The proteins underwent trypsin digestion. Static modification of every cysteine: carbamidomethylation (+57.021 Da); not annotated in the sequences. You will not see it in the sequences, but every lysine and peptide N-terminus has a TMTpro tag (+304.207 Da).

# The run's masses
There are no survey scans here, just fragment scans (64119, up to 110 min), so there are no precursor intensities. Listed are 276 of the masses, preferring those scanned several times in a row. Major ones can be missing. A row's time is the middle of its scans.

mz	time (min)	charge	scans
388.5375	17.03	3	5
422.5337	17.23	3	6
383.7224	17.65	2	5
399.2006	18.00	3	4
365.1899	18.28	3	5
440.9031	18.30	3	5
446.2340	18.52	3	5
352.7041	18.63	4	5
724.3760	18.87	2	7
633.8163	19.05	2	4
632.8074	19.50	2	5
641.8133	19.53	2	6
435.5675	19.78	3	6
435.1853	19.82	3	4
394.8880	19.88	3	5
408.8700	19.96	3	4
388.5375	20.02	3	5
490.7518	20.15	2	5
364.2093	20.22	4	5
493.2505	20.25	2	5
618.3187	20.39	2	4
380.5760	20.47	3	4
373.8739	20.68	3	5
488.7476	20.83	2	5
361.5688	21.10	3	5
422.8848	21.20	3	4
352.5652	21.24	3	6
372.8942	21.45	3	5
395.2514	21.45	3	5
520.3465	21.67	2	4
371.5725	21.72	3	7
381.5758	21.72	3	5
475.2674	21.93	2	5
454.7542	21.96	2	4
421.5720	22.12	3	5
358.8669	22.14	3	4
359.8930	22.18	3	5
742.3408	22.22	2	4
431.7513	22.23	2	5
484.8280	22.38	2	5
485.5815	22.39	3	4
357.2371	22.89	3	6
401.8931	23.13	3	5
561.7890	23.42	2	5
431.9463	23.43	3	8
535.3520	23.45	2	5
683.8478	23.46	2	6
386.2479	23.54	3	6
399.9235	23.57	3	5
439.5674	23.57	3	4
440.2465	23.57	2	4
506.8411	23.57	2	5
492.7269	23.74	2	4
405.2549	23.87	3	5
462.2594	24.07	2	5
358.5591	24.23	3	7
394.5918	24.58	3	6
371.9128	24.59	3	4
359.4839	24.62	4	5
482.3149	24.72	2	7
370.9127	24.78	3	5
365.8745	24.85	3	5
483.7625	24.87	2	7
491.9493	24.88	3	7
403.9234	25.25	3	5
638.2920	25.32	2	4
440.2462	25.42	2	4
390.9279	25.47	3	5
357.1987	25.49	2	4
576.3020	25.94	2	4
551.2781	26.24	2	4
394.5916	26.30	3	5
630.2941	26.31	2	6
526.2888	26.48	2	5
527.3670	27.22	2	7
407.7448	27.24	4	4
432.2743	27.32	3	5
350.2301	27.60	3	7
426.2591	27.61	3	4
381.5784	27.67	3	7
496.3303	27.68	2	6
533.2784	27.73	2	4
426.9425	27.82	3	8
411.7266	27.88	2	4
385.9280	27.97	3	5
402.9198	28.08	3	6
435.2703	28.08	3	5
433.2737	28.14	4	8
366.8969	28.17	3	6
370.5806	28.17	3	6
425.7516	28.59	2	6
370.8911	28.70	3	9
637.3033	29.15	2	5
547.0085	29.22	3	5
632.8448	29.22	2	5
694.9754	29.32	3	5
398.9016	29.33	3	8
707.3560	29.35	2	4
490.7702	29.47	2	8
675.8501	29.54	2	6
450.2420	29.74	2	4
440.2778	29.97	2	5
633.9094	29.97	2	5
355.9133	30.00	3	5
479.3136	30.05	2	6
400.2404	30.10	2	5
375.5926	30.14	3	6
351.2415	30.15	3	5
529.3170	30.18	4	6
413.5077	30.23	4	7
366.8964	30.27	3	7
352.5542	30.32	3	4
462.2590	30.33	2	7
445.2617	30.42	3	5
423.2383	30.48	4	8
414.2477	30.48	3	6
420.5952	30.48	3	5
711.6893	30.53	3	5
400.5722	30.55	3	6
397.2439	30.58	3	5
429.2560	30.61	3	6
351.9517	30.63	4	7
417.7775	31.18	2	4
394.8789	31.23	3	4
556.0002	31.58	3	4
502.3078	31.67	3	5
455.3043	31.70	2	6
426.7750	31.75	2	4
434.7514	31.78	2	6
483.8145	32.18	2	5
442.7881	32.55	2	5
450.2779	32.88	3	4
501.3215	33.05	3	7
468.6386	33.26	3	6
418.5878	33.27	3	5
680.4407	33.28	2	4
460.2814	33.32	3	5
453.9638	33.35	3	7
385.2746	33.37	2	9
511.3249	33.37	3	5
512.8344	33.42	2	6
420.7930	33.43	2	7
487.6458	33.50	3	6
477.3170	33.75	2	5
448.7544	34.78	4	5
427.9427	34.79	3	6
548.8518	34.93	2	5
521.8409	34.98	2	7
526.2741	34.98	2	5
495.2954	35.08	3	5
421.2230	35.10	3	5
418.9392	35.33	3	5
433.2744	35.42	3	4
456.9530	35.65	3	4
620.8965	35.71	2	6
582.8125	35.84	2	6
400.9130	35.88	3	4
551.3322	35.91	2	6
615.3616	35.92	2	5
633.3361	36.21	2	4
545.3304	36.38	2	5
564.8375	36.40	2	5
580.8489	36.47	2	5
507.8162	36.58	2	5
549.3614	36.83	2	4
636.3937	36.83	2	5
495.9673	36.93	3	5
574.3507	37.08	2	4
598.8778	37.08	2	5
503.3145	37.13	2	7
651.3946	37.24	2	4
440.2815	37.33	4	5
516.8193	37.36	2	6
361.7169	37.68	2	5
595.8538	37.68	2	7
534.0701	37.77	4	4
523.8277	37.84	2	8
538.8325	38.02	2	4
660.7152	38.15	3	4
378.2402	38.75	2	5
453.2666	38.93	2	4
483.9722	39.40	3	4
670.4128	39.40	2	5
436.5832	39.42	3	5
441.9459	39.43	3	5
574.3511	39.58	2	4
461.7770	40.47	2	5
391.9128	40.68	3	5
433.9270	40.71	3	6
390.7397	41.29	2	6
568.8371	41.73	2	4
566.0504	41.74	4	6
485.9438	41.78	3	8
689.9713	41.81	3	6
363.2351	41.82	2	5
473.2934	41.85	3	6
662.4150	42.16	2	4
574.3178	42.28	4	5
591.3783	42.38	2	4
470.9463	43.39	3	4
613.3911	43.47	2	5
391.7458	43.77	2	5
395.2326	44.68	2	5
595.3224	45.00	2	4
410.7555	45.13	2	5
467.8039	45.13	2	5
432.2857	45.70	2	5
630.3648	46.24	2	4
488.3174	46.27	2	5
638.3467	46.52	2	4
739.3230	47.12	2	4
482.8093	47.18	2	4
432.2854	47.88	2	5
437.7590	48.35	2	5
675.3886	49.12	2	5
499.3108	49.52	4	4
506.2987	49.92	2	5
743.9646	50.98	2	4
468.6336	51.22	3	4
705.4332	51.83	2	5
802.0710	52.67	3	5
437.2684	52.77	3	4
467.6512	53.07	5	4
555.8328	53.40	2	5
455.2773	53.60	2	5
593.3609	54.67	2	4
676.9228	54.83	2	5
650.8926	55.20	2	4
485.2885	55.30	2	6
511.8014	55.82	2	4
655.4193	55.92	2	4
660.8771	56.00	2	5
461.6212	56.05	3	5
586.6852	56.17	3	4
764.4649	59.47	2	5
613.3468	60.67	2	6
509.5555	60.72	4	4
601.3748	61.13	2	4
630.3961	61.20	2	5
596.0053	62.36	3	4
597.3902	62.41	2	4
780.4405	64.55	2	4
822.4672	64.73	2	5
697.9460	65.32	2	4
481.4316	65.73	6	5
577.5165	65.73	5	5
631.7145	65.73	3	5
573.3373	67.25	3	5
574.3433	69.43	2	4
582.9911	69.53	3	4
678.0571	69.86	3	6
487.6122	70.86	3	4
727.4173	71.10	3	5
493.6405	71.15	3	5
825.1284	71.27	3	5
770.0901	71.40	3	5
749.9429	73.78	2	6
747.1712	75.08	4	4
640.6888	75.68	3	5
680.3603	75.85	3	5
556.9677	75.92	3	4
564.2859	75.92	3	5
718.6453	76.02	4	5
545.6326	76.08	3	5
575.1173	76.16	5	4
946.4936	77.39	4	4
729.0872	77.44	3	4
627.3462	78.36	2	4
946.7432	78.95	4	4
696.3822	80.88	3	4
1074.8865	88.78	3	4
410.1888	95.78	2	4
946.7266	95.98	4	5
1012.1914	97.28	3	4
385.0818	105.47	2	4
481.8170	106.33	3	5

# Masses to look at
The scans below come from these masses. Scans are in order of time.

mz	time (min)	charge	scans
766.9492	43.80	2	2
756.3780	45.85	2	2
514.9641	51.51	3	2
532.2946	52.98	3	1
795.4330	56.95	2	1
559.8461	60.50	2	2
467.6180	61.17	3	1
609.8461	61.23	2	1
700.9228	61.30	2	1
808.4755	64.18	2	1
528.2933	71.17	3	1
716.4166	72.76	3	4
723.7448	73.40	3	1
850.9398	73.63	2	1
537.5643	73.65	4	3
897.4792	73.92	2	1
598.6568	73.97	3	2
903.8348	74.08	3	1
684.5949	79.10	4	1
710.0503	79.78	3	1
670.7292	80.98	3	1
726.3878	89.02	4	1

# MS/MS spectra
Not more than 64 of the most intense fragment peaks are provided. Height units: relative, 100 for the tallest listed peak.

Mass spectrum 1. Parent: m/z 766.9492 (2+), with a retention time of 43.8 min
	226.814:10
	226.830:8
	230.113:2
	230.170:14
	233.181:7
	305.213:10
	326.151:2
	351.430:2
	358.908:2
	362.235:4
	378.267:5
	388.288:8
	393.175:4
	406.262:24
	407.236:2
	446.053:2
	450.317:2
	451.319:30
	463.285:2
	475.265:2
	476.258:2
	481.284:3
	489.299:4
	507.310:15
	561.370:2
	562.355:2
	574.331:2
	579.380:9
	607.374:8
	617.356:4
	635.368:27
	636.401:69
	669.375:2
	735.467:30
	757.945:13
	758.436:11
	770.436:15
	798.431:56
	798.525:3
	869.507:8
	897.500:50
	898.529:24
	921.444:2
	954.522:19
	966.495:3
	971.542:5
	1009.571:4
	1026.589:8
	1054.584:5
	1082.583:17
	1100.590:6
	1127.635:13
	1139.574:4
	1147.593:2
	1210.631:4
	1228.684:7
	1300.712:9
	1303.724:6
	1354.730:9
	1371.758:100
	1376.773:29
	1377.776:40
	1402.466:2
Interpretation: TTQYVGQK
ID confidence: very high, 99%
Competing matches: none close
Explained peaks: {"internal TQ": 230.113, "tag ion": 305.213, "a1": 378.267, "internal TQY": 393.175, "b1": 406.262, "y1": 451.319, "b2-H2O": 489.299, "b2": 507.310, "y2-H2O": 561.370, "y2-NH3": 562.355, "y2": 579.380, "a3": 607.374, "b3-H2O": 617.356, "b3": 635.368, "y3": 636.401, "y4": 735.467, "precursor-H2O++": 757.945, "precursor-NH3++": 758.436, "a4": 770.436, "b4": 798.431, "a5": 869.507, "b5": 897.500, "y5": 898.529, "b6": 954.522, "y6-NH3": 1009.571, "y6": 1026.589, "a7": 1054.584, "b7": 1082.583, "y7": 1127.635}

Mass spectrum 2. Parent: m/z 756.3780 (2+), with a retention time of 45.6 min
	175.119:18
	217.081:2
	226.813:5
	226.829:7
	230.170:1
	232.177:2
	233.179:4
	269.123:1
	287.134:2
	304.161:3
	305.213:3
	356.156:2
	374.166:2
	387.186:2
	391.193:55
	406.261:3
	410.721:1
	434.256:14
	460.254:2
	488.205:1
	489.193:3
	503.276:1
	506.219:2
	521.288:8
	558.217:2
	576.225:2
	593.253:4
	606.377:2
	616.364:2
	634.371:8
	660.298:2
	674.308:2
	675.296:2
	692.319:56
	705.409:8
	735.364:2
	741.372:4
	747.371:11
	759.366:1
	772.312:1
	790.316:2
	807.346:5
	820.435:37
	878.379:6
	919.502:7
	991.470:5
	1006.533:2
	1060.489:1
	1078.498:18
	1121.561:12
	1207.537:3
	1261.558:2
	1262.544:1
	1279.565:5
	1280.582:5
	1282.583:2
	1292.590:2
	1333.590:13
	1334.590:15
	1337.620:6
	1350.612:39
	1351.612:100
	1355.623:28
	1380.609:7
Interpretation: ESLADVSDSER
ID confidence: very high, 99%
Competing matches: none close
Explained peaks: {"y1": 175.119, "internal SE": 217.081, "y2-NH3": 287.134, "y2": 304.161, "tag ion": 305.213, "y3-NH3": 374.166, "internal SLAD": 387.186, "y3": 391.193, "a1": 406.261, "b1": 434.256, "y4-H2O": 488.205, "y4-NH3": 489.193, "b2-H2O": 503.276, "y4": 506.219, "b2": 521.288, "y5-NH3": 576.225, "y5": 593.253, "a3": 606.377, "b3-H2O": 616.364, "b3": 634.371, "y6-H2O": 674.308, "y6-NH3": 675.296, "y6": 692.319, "b4": 705.409, "precursor-H2O++": 747.371, "y7-NH3": 790.316, "y7": 807.346, "b5": 820.435, "y8": 878.379, "b6": 919.502, "y9": 991.470, "b7": 1006.533, "y10-H2O": 1060.489, "y10": 1078.498, "b8": 1121.561}

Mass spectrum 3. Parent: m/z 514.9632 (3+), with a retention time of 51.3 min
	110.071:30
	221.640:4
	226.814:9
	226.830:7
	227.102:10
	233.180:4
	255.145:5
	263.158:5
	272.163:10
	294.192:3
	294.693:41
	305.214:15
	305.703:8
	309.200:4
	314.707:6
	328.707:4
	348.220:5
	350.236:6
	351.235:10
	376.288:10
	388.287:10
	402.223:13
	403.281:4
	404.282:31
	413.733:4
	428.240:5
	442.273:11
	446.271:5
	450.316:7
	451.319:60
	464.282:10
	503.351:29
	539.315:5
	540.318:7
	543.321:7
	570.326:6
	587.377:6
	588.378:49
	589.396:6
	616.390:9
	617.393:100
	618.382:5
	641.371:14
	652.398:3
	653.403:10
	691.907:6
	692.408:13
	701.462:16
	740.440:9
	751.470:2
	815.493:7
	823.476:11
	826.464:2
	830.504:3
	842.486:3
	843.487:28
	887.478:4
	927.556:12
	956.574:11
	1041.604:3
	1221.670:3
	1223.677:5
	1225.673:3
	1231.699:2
Interpretation: HTIM[Oxidation]VANLAPR
ID confidence: very high, 99%
Competing matches: none close
Explained peaks: {"imm(H)": 110.071, "b1++": 221.640, "y2-NH3": 255.145, "b2-H2O++": 263.158, "b2++": 272.163, "tag ion": 305.214, "b3++": 328.707, "b4++": 402.223, "b1": 442.273, "b2": 543.321, "y6": 641.371, "y7": 740.440, "y8-CH4SO": 823.476, "y8": 887.478}

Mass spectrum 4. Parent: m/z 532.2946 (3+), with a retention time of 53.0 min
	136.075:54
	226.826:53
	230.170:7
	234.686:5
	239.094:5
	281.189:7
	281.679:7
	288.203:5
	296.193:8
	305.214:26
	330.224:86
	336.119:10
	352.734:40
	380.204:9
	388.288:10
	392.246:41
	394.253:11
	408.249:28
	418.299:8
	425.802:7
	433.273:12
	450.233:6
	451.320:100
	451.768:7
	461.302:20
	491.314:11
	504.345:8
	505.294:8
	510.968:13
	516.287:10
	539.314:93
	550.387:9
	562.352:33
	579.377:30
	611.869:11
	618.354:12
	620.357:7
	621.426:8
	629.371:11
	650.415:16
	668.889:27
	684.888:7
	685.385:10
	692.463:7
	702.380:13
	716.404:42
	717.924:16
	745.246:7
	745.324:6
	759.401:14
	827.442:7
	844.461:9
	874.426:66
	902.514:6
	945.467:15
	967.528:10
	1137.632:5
Interpretation: SFYGDAAQK
ID confidence: very high, 99%
Competing matches: none close
Explained peaks: {"imm(Y)": 136.075, "y2-NH3++": 281.679, "tag ion": 305.214, "internal YGD": 336.119, "b1": 392.246, "y1": 451.320, "b2": 539.314, "y2-NH3": 562.352, "y2": 579.377, "y3": 650.415, "b3": 702.380, "b4": 759.401, "b5": 874.426, "b6": 945.467}

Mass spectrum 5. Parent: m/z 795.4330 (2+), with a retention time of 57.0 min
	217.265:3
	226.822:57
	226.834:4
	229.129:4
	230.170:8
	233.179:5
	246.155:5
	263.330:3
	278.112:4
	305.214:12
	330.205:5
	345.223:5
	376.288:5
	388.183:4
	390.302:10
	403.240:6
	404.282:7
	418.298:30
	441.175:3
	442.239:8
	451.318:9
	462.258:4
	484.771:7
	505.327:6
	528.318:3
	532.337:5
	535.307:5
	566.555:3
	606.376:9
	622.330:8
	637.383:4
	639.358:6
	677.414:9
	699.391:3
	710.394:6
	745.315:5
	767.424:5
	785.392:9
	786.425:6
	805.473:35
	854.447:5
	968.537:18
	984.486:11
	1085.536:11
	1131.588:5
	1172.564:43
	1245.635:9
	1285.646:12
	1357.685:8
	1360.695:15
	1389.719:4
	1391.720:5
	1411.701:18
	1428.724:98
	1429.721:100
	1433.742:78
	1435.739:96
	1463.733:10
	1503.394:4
Interpretation: LSTAQYYNVAR
ID confidence: very high, 99%
Competing matches: none close
Explained peaks: {"y2-NH3": 229.129, "y2": 246.155, "tag ion": 305.214, "y3": 345.223, "internal STAQ": 388.183, "a1": 390.302, "b1": 418.298, "internal YYN": 441.175, "y4-NH3": 442.239, "b2": 505.327, "b3": 606.376, "y5": 622.330, "b4": 677.414, "y6": 785.392, "precursor-H2O++": 786.425, "b5": 805.473, "b6": 968.537, "y8": 984.486, "y9": 1085.536, "b7": 1131.588, "y10": 1172.564, "b8": 1245.635}

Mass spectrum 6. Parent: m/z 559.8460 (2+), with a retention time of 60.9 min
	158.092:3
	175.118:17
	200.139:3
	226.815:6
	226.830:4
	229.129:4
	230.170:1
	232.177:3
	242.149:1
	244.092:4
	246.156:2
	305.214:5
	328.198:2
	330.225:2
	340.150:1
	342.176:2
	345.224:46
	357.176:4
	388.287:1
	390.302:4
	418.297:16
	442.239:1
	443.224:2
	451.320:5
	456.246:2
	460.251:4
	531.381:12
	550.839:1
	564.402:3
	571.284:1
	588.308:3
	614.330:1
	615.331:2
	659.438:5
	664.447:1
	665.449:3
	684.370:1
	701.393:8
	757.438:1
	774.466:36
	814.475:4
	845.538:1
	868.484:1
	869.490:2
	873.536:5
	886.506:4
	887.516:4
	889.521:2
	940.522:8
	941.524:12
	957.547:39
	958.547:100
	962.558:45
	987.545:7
Interpretation: LLQDVAR
ID confidence: very high, 99%
Competing matches: none close
Explained peaks: {"y1-NH3": 158.092, "y1": 175.118, "y2-NH3": 229.129, "y2": 246.156, "tag ion": 305.214, "y3-NH3": 328.198, "y3": 345.224, "internal LQD": 357.176, "a1": 390.302, "b1": 418.297, "y4-H2O": 442.239, "y4-NH3": 443.224, "internal LQDV": 456.246, "y4": 460.251, "b2": 531.381, "precursor-H2O++": 550.839, "y5-NH3": 571.284, "y5": 588.308, "b3": 659.438, "y6-NH3": 684.370, "y6": 701.393, "b4-NH3": 757.438, "b4": 774.466, "a5": 845.538, "b5": 873.536}

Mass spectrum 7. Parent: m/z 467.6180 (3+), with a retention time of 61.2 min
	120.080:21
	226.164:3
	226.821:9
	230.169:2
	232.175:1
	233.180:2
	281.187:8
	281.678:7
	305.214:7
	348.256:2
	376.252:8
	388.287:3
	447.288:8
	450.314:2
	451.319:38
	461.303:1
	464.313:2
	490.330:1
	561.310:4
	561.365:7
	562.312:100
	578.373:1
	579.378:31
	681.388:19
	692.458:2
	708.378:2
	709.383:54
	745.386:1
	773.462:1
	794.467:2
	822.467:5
Interpretation: AADFIQK
ID confidence: very high, 99%
Competing matches: none close
Explained peaks: {"imm(F)": 120.080, "y1++": 226.164, "y2-NH3++": 281.678, "tag ion": 305.214, "a1": 348.256, "b1": 376.252, "b2": 447.288, "y1": 451.319, "y2-H2O": 561.365, "b3": 562.312, "y2": 579.378, "a4": 681.388, "y3": 692.458, "b4": 709.383, "a5": 794.467, "b5": 822.467}

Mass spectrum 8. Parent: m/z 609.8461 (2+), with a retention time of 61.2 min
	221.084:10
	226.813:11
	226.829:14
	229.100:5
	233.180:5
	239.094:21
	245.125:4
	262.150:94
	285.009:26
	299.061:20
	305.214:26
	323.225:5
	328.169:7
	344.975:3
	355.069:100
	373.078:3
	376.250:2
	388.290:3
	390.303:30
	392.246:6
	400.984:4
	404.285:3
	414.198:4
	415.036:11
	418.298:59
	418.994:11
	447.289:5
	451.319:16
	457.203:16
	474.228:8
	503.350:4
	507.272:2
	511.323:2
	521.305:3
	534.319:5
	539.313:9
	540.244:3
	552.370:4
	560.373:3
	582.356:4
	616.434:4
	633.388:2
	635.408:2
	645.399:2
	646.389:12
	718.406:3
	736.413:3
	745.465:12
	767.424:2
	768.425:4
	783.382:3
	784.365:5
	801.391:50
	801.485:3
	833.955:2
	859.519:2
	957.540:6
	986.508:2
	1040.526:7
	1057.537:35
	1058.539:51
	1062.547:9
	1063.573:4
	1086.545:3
Interpretation: IPMVPDSR
ID confidence: high, 90%
Competing matches: none close
Explained peaks: {"y2-NH3": 245.125, "y2": 262.150, "tag ion": 305.214, "internal PMV": 328.169, "a1": 390.303, "b1": 418.298, "y4-NH3": 457.203, "y4": 474.228, "internal PMVPD": 540.244, "b3": 646.389, "b4": 745.465, "y7-H2O": 783.382, "y7-NH3": 784.365, "y7": 801.391, "b6": 957.540}

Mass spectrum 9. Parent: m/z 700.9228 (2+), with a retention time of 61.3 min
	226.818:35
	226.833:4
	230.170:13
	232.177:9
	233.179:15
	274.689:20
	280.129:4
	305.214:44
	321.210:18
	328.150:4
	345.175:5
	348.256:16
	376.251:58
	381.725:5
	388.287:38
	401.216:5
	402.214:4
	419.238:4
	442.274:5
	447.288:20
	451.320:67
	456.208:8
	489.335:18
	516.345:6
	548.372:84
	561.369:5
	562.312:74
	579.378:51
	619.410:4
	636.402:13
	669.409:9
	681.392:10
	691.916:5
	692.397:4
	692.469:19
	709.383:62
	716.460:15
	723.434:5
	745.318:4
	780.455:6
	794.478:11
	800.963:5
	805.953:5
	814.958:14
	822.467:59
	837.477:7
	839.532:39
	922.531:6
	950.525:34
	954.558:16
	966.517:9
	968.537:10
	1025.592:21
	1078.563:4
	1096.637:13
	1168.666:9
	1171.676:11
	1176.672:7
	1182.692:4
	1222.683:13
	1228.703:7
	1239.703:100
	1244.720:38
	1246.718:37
The same neutral mass as scan 7, at another charge and at about the same time. The peaks in common include scan 7's b1, b2, b3, b4, b5, y1, y2 and y3.
Interpretation: AADFIQK
ID confidence: very high, 99%
Competing matches: none close
Explained peaks: {"tag ion": 305.214, "a1": 348.256, "b1": 376.251, "b2": 447.288, "y1": 451.320, "y2-H2O": 561.369, "b3": 562.312, "y2": 579.378, "a4": 681.392, "precursor-H2O++": 691.916, "y3": 692.469, "b4": 709.383, "a5": 794.478, "b5": 822.467, "y4": 839.532, "a6": 922.531, "b6": 950.525, "y5": 954.558, "y6": 1025.592}

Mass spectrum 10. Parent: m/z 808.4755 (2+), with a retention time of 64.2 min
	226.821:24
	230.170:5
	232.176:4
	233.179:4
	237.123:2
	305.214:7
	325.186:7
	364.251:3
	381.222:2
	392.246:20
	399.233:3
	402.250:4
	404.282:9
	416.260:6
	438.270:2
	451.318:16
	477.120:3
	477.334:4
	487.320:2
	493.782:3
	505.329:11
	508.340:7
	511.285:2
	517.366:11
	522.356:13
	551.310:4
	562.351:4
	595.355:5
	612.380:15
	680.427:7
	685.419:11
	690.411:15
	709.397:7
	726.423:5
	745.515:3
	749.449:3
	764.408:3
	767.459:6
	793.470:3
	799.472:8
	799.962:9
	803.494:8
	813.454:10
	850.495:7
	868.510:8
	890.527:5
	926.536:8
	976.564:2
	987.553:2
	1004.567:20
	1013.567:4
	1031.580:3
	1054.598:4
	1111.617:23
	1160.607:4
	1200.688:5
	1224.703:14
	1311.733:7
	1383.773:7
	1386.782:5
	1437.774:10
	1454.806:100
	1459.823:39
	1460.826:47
Interpretation: SIGQLSNPVQIR
ID confidence: very high, 99%
Competing matches: none close
Explained peaks: {"tag ion": 305.214, "internal PVQ": 325.186, "a1": 364.251, "b1": 392.246, "y3-NH3": 399.233, "y3": 416.260, "internal PVQI": 438.270, "a2": 477.334, "b2-H2O": 487.320, "b2": 505.329, "b3": 562.351, "y5-NH3": 595.355, "y5": 612.380, "b4": 690.411, "y6-NH3": 709.397, "y6": 726.423, "precursor-H2O++": 799.472, "precursor-NH3++": 799.962, "b5": 803.494, "y7": 813.454, "b6": 890.527, "y8": 926.536, "b7": 1004.567, "y9": 1054.598, "y10": 1111.617, "b9": 1200.688, "y11": 1224.703}

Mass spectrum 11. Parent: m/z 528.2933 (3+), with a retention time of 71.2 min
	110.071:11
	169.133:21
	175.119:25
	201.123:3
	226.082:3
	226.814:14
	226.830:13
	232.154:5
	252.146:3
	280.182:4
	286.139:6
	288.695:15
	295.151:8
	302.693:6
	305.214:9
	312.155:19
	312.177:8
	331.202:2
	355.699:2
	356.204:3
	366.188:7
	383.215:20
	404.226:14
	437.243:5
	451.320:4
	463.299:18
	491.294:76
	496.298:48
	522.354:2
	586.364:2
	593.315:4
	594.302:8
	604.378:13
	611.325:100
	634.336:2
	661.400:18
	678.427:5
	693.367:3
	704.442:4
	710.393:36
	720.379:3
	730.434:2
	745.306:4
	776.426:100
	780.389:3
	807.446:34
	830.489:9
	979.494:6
Interpretation: WLGDPVDLAHR
ID confidence: very high, 99%
Competing matches: none close
Explained peaks: {"imm(H)": 110.071, "y1": 175.119, "internal LGD": 286.139, "y2-NH3": 295.151, "tag ion": 305.214, "internal DPV": 312.155, "y2": 312.177, "y6++": 355.699, "y3-NH3": 366.188, "y3": 383.215, "y7++": 404.226, "a1": 463.299, "b1": 491.294, "y4": 496.298, "b2-H2O": 586.364, "y5-H2O": 593.315, "y5-NH3": 594.302, "b2": 604.378, "y5": 611.325, "b3": 661.400, "y6-NH3": 693.367, "y6": 710.393, "b4": 776.426, "y7": 807.446, "y9": 979.494}

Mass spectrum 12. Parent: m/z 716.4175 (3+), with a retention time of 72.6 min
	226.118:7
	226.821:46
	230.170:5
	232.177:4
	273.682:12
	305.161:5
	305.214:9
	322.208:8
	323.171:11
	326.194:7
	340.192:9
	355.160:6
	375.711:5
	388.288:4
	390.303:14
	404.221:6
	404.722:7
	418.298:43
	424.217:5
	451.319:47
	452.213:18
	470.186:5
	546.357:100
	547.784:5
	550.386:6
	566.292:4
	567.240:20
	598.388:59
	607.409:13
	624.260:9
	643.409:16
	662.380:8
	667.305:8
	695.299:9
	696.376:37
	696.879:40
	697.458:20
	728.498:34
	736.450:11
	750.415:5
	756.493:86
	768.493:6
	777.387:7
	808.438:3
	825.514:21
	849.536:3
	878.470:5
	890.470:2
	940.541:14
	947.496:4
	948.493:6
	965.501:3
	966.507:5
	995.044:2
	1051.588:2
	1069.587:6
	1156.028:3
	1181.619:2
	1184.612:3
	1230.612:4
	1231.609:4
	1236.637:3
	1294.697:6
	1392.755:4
Interpretation: IQPLPPQEDGAVFK
ID confidence: very high, 99%
Competing matches: none close
Explained peaks: {"internal QP": 226.118, "tag ion": 305.214, "internal PPQ": 323.171, "internal PQE": 355.160, "a1": 390.303, "b1": 418.298, "y1": 451.319, "internal PPQE": 452.213, "internal PQED": 470.186, "b2": 546.357, "internal PPQED": 567.240, "y2": 598.388, "internal PPQEDG": 624.260, "b3": 643.409, "y10++": 696.376, "y10++ isotope": 696.879, "y3": 697.458, "a4": 728.498, "b4": 756.493, "y4": 768.493, "y5": 825.514, "y6": 940.541, "y7": 1069.587, "y9": 1294.697}
Probable co-eluting peptide: M[Oxidation]NIAGASFANIEGVK, charge 3, m/z 716.06; its peaks: y2 550.386, b2 566.292, y3 607.409, y4 736.450, b4 750.415, y5 849.536, b6 878.470, b7 965.501

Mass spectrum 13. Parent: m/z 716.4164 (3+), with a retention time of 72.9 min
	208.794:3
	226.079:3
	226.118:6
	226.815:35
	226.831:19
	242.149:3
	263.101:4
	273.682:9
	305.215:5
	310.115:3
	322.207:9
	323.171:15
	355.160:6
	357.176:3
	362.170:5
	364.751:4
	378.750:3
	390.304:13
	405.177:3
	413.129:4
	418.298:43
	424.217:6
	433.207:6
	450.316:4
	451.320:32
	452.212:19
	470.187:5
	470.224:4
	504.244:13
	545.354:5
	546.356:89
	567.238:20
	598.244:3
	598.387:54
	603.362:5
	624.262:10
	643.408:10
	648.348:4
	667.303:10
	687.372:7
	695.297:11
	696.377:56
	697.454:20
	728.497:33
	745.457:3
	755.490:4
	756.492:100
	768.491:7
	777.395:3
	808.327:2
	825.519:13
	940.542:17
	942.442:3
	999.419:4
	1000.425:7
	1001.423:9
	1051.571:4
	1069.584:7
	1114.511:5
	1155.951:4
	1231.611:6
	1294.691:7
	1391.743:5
The same precursor as scan 12 and at about the same time. Shared peaks include scan 12's y2, y3, y4, y5, y6, y7, y9 and y10++.
Interpretation: IQPLPPQEDGAVFK
ID confidence: very high, 99%
Competing matches: none close
Explained peaks: {"internal QP": 226.118, "tag ion": 305.215, "internal PPQ": 323.171, "internal PQE": 355.160, "a1": 390.304, "b1": 418.298, "y1": 451.320, "internal PPQE": 452.212, "internal PQED": 470.187, "b2": 546.356, "internal PPQED": 567.238, "internal PQEDGA": 598.244, "y2": 598.387, "internal PPQEDG": 624.262, "b3": 643.408, "y10-H2O++": 687.372, "y10++": 696.377, "y3": 697.454, "a4": 728.497, "b4": 756.492, "y4": 768.491, "y5": 825.519, "y6": 940.542, "y7-H2O": 1051.571, "y7": 1069.584, "y9": 1294.691, "y10": 1391.743}

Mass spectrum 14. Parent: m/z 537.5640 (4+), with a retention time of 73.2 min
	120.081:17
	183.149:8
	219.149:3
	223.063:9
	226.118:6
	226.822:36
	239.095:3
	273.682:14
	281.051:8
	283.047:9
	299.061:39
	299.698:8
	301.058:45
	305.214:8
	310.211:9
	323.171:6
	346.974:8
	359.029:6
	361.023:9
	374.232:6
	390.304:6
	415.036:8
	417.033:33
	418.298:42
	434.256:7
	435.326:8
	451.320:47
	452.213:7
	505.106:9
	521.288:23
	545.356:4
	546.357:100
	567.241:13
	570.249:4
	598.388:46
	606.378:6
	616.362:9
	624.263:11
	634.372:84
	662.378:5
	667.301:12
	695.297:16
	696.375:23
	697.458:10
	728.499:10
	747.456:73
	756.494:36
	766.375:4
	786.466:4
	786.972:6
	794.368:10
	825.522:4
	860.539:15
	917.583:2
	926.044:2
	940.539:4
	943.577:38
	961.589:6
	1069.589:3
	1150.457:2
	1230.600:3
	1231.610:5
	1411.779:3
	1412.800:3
The same neutral mass as scan 13, in a different charge state and at about the same time. The peaks in common include that scan's b4, y1, y2, y3, y5, y6, y7 and y10++.
Interpretation: IQPLPPQEDGAVFK
ID confidence: very high, 99%
Competing matches: none close
Explained peaks: {"imm(F)": 120.081, "y2++": 299.698, "tag ion": 305.214, "internal PPQ": 323.171, "a1": 390.304, "b1": 418.298, "y1": 451.320, "internal PPQE": 452.213, "b2": 546.357, "internal PPQED": 567.241, "y2": 598.388, "internal PPQEDG": 624.263, "y10++": 696.375, "y3": 697.458, "a4": 728.499, "b4": 756.494, "y5": 825.522, "y6": 940.539, "y7": 1069.589}

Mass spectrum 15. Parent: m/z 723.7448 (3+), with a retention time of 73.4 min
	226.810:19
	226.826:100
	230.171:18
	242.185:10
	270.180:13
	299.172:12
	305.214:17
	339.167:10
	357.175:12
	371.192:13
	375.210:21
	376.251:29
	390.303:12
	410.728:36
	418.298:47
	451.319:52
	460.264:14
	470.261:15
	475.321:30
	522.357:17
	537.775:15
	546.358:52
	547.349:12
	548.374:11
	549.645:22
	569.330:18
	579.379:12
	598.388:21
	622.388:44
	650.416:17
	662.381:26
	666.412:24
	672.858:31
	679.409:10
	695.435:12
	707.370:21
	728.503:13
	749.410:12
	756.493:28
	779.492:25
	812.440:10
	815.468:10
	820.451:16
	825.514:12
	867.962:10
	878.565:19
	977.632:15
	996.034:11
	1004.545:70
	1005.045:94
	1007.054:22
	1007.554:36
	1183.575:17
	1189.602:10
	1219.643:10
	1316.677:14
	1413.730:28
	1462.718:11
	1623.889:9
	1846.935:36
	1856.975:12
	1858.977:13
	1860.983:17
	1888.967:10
Against scan 12, this peptide measures about 21.98 Da heavier. The peaks in common include scan 12's b1, b2, b4, y1, y2 and y5. Shifted by that mass, divided by the ion's charge: that scan's y9 to 1316.677, y10++ to 707.370.
Interpretation: IQPLPPQEDGAVFK with a sodium ion in place of a proton (+21.982 Da) (unlocalised)
ID confidence: high, 90%
Competing matches: none close
Explained peaks: {"tag ion": 305.214, "a1": 390.303, "b1": 418.298, "y1": 451.319, "y7-NH3++": 537.775, "b2": 546.358, "y2": 598.388, "y10++": 707.370, "a4": 728.503, "b4": 756.493, "y12++": 812.440, "y5": 825.514, "y13-NH3++": 867.962, "y9": 1316.677, "y10": 1413.730}

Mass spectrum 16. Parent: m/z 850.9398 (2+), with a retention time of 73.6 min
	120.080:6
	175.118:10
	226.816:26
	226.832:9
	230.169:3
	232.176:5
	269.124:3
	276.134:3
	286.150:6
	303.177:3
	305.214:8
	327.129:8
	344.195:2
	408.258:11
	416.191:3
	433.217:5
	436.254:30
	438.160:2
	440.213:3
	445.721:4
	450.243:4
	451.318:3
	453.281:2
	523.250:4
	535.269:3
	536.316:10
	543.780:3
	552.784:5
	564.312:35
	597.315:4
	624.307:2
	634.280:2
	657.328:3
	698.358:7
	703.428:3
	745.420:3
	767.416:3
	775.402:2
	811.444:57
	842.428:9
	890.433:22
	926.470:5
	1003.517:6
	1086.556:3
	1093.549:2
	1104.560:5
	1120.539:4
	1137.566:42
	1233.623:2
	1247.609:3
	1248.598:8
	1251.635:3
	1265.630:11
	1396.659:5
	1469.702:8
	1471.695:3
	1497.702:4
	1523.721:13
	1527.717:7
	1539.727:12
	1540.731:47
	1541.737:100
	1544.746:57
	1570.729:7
Interpretation: MQPNDITFFQR
ID confidence: very high, 99%
Competing matches: none close
Explained peaks: {"imm(F)": 120.080, "y1": 175.118, "internal FQ": 276.134, "y2-NH3": 286.150, "y2": 303.177, "tag ion": 305.214, "internal PND": 327.129, "a1": 408.258, "y3-NH3": 433.217, "b1": 436.254, "internal PNDI": 440.213, "y3": 450.243, "a2": 536.316, "b2": 564.312, "y4": 597.315, "y10-H2O++": 624.307, "y5": 698.358, "b4": 775.402, "y6": 811.444, "precursor-NH3++": 842.428, "b5": 890.433, "y7": 926.470, "b6": 1003.517, "b7-H2O": 1086.556, "b7": 1104.560, "y9-NH3": 1120.539, "y9": 1137.566, "b8-H2O": 1233.623, "y10-H2O": 1247.609, "y10-NH3": 1248.598, "b8": 1251.635, "y10": 1265.630}

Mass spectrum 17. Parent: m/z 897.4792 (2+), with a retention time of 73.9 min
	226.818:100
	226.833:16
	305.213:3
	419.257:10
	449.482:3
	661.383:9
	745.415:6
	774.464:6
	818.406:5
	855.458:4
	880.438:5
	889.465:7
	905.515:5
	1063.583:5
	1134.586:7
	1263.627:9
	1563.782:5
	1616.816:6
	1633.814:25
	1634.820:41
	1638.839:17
Interpretation: NIELMASPSIMQR
ID confidence: very high, 99%
Competing matches: none close
Explained peaks: {"tag ion": 305.213, "b1": 419.257, "b3": 661.383, "b4": 774.464, "y7": 818.406, "y8": 889.465, "b5": 905.515, "b7": 1063.583}

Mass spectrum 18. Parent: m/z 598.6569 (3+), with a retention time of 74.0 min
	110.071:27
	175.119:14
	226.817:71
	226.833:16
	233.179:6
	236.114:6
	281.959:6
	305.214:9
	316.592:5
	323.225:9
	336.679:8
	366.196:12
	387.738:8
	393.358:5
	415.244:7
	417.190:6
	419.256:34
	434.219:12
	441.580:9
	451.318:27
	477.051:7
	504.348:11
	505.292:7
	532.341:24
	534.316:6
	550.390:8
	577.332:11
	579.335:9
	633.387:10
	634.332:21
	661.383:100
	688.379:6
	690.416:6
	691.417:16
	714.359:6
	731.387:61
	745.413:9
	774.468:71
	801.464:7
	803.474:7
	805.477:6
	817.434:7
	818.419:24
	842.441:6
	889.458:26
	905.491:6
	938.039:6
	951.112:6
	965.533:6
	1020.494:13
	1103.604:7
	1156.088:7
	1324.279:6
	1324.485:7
Same neutral mass as scan 17, at another charge and at about the same time. Shared peaks include that scan's b1, b3, b4, y7 and y8.
Interpretation: NIELMASPSIMQR
ID confidence: very high, 99%
Competing matches: none close
Explained peaks: {"y1": 175.119, "tag ion": 305.214, "y6++": 366.196, "y3-NH3": 417.190, "b1": 419.256, "y3": 434.219, "a2": 504.348, "b2": 532.341, "a3": 633.387, "y5": 634.332, "b3": 661.383, "y6-NH3": 714.359, "y6": 731.387, "b4": 774.468, "y7": 818.419, "y8": 889.458, "y9": 1020.494}

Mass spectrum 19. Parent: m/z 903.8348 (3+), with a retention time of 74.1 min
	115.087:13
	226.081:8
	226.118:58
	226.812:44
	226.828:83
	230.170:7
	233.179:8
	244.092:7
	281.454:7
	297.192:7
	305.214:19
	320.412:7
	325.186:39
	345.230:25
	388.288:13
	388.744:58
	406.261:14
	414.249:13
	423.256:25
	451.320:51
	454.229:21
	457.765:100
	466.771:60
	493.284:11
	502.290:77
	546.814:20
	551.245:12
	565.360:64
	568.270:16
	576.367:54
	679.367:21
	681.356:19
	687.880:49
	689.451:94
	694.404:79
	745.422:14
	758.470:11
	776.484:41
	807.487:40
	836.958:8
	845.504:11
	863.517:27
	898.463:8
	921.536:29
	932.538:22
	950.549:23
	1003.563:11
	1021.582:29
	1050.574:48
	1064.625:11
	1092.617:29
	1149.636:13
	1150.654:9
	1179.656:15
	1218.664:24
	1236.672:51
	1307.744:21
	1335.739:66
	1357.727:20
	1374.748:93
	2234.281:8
Interpretation: TGLLSSSAASGVPQVENLENK
ID confidence: very high, 99%
Competing matches: none close
Explained peaks: {"internal EN-H2O": 226.081, "internal PQ": 226.118, "internal EN": 244.092, "tag ion": 305.214, "internal VPQ": 325.186, "b1": 406.261, "y1": 451.320, "internal PQVE": 454.229, "y2": 565.360, "internal PQVEN": 568.270, "b3": 576.367, "y9-NH3++": 679.367, "internal PQVENL": 681.356, "y9++": 687.880, "b4": 689.451, "y3": 694.404, "b5-H2O": 758.470, "b5": 776.484, "y4": 807.487, "b6-H2O": 845.504, "b6": 863.517, "y5": 921.536, "b7-H2O": 932.538, "b7": 950.549, "b8-H2O": 1003.563, "b8": 1021.582, "y6": 1050.574, "a9": 1064.625, "b9": 1092.617, "y7": 1149.636, "b10": 1179.656, "b11-H2O": 1218.664, "b11": 1236.672, "a12": 1307.744, "b12": 1335.739, "y9-NH3": 1357.727, "y9": 1374.748}

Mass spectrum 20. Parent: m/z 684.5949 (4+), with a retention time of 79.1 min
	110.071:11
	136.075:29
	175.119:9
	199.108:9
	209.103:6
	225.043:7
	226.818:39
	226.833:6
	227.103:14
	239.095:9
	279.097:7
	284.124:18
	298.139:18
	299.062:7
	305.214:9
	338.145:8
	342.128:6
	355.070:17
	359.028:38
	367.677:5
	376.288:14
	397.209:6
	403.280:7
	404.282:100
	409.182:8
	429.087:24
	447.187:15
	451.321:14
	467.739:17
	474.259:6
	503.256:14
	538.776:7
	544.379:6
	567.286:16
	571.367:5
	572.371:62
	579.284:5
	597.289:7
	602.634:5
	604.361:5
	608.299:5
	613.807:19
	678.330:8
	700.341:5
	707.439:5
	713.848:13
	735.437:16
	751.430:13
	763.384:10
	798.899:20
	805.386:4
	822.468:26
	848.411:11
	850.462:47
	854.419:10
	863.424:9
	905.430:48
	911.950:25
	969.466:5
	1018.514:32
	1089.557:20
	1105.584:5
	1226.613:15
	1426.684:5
Interpretation: unidentified

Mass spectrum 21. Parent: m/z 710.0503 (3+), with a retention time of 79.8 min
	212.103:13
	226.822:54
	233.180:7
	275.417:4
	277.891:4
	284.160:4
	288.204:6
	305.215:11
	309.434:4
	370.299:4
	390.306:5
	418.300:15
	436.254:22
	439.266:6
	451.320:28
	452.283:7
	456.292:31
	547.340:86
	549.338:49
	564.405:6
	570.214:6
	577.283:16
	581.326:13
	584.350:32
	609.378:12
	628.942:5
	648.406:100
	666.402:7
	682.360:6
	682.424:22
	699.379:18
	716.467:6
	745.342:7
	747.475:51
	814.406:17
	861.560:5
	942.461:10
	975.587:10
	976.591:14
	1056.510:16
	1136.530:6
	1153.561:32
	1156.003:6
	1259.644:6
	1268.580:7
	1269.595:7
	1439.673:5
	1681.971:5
Interpretation: MLVVIDPNQDDQPALR
ID confidence: very high, 99%
Competing matches: none close
Explained peaks: {"internal PN": 212.103, "y2": 288.204, "tag ion": 305.215, "b1": 436.254, "y4-NH3": 439.266, "y4": 456.292, "b2": 549.338, "internal PNQDD": 570.214, "y10++": 577.283, "y5": 584.350, "b3": 648.406, "y6": 699.379, "b4": 747.475, "y7": 814.406, "y8": 942.461, "b6": 975.587, "y9": 1056.510, "y10-NH3": 1136.530, "y10": 1153.561, "y11": 1268.580}

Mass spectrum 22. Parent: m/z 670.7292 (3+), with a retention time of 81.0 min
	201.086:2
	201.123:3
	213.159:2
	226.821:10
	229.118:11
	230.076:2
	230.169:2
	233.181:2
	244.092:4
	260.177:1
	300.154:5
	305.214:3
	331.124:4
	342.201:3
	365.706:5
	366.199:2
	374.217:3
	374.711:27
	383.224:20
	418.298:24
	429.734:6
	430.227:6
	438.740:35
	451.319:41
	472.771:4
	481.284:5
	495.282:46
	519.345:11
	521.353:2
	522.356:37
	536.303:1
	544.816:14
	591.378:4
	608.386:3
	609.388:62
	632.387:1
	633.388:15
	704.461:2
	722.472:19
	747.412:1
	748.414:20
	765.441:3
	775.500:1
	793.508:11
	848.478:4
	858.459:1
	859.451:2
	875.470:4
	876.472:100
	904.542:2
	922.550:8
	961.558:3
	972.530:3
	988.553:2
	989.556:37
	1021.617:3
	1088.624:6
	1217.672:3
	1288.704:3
Interpretation: LTNDQIVEALSAK
ID confidence: very high, 99%
Competing matches: none close
Explained peaks: {"internal EA": 201.086, "internal LS": 201.123, "internal IV": 213.159, "internal VE": 229.118, "internal ND": 230.076, "internal DQ": 244.092, "internal VEA": 300.154, "tag ion": 305.214, "internal TND": 331.124, "internal IVE": 342.201, "b1": 418.298, "y1": 451.319, "b2": 519.345, "y2": 522.356, "y3-H2O": 591.378, "y3": 609.388, "b3": 633.388, "y4-H2O": 704.461, "y4": 722.472, "b4": 748.414, "y5-H2O": 775.500, "y5": 793.508, "a5": 848.478, "b5-H2O": 858.459, "b5-NH3": 859.451, "b5": 876.472, "y6-H2O": 904.542, "y6": 922.550, "a6": 961.558, "b6-NH3": 972.530, "b6": 989.556, "y7": 1021.617, "b7": 1088.624, "b8": 1217.672, "b9": 1288.704}

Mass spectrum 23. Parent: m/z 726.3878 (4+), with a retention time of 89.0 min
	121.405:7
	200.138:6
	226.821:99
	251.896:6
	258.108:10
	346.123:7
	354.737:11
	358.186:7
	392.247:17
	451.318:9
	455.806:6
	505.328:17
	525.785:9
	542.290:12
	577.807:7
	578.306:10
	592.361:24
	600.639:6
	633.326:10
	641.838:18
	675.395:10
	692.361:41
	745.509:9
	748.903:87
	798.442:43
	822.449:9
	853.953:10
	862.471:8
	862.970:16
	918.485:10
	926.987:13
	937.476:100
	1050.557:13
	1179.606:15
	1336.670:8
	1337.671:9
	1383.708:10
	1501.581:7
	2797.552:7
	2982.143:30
Interpretation: SLSTEDIEQVLTQAMEDKTR
ID confidence: very high, 99%
Competing matches: none close
Explained peaks: {"internal EQ": 258.108, "internal TED": 346.123, "y3++": 354.737, "b1": 392.247, "b2": 505.328, "y6++": 542.290, "y7++": 577.807, "y7++ isotope": 578.306, "b3": 592.361, "y8-NH3++": 633.326, "y8++": 641.838, "b4-H2O": 675.395, "y9++": 692.361, "y10++": 748.903, "y11++": 798.442, "b5": 822.449, "y12-NH3++": 853.953, "y12++": 862.471, "y12++ isotope": 862.970, "y13++": 926.987, "b6": 937.476, "b7": 1050.557, "b8": 1179.606, "y9": 1383.708}

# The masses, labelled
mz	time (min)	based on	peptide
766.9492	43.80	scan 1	TTQYVGQK
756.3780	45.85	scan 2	ESLADVSDSER
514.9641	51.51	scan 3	HTIM[Oxidation]VANLAPR
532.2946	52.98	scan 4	SFYGDAAQK
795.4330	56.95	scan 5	LSTAQYYNVAR
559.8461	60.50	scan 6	LLQDVAR
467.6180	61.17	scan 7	AADFIQK
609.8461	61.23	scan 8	IPMVPDSR
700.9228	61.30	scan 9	AADFIQK
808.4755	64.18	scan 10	SIGQLSNPVQIR
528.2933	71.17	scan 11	WLGDPVDLAHR
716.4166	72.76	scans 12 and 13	IQPLPPQEDGAVFK
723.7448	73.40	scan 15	IQPLPPQEDGAVFK, carrying a sodium ion in place of a proton (+21.982 Da) at an undetermined site
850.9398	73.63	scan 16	MQPNDITFFQR
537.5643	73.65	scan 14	IQPLPPQEDGAVFK
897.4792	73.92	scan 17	NIELMASPSIMQR
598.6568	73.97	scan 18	NIELMASPSIMQR
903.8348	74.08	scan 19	TGLLSSSAASGVPQVENLENK
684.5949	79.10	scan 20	not assigned
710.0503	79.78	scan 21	MLVVIDPNQDDQPALR
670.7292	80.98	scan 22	LTNDQIVEALSAK
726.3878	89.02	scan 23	SLSTEDIEQVLTQAMEDKTR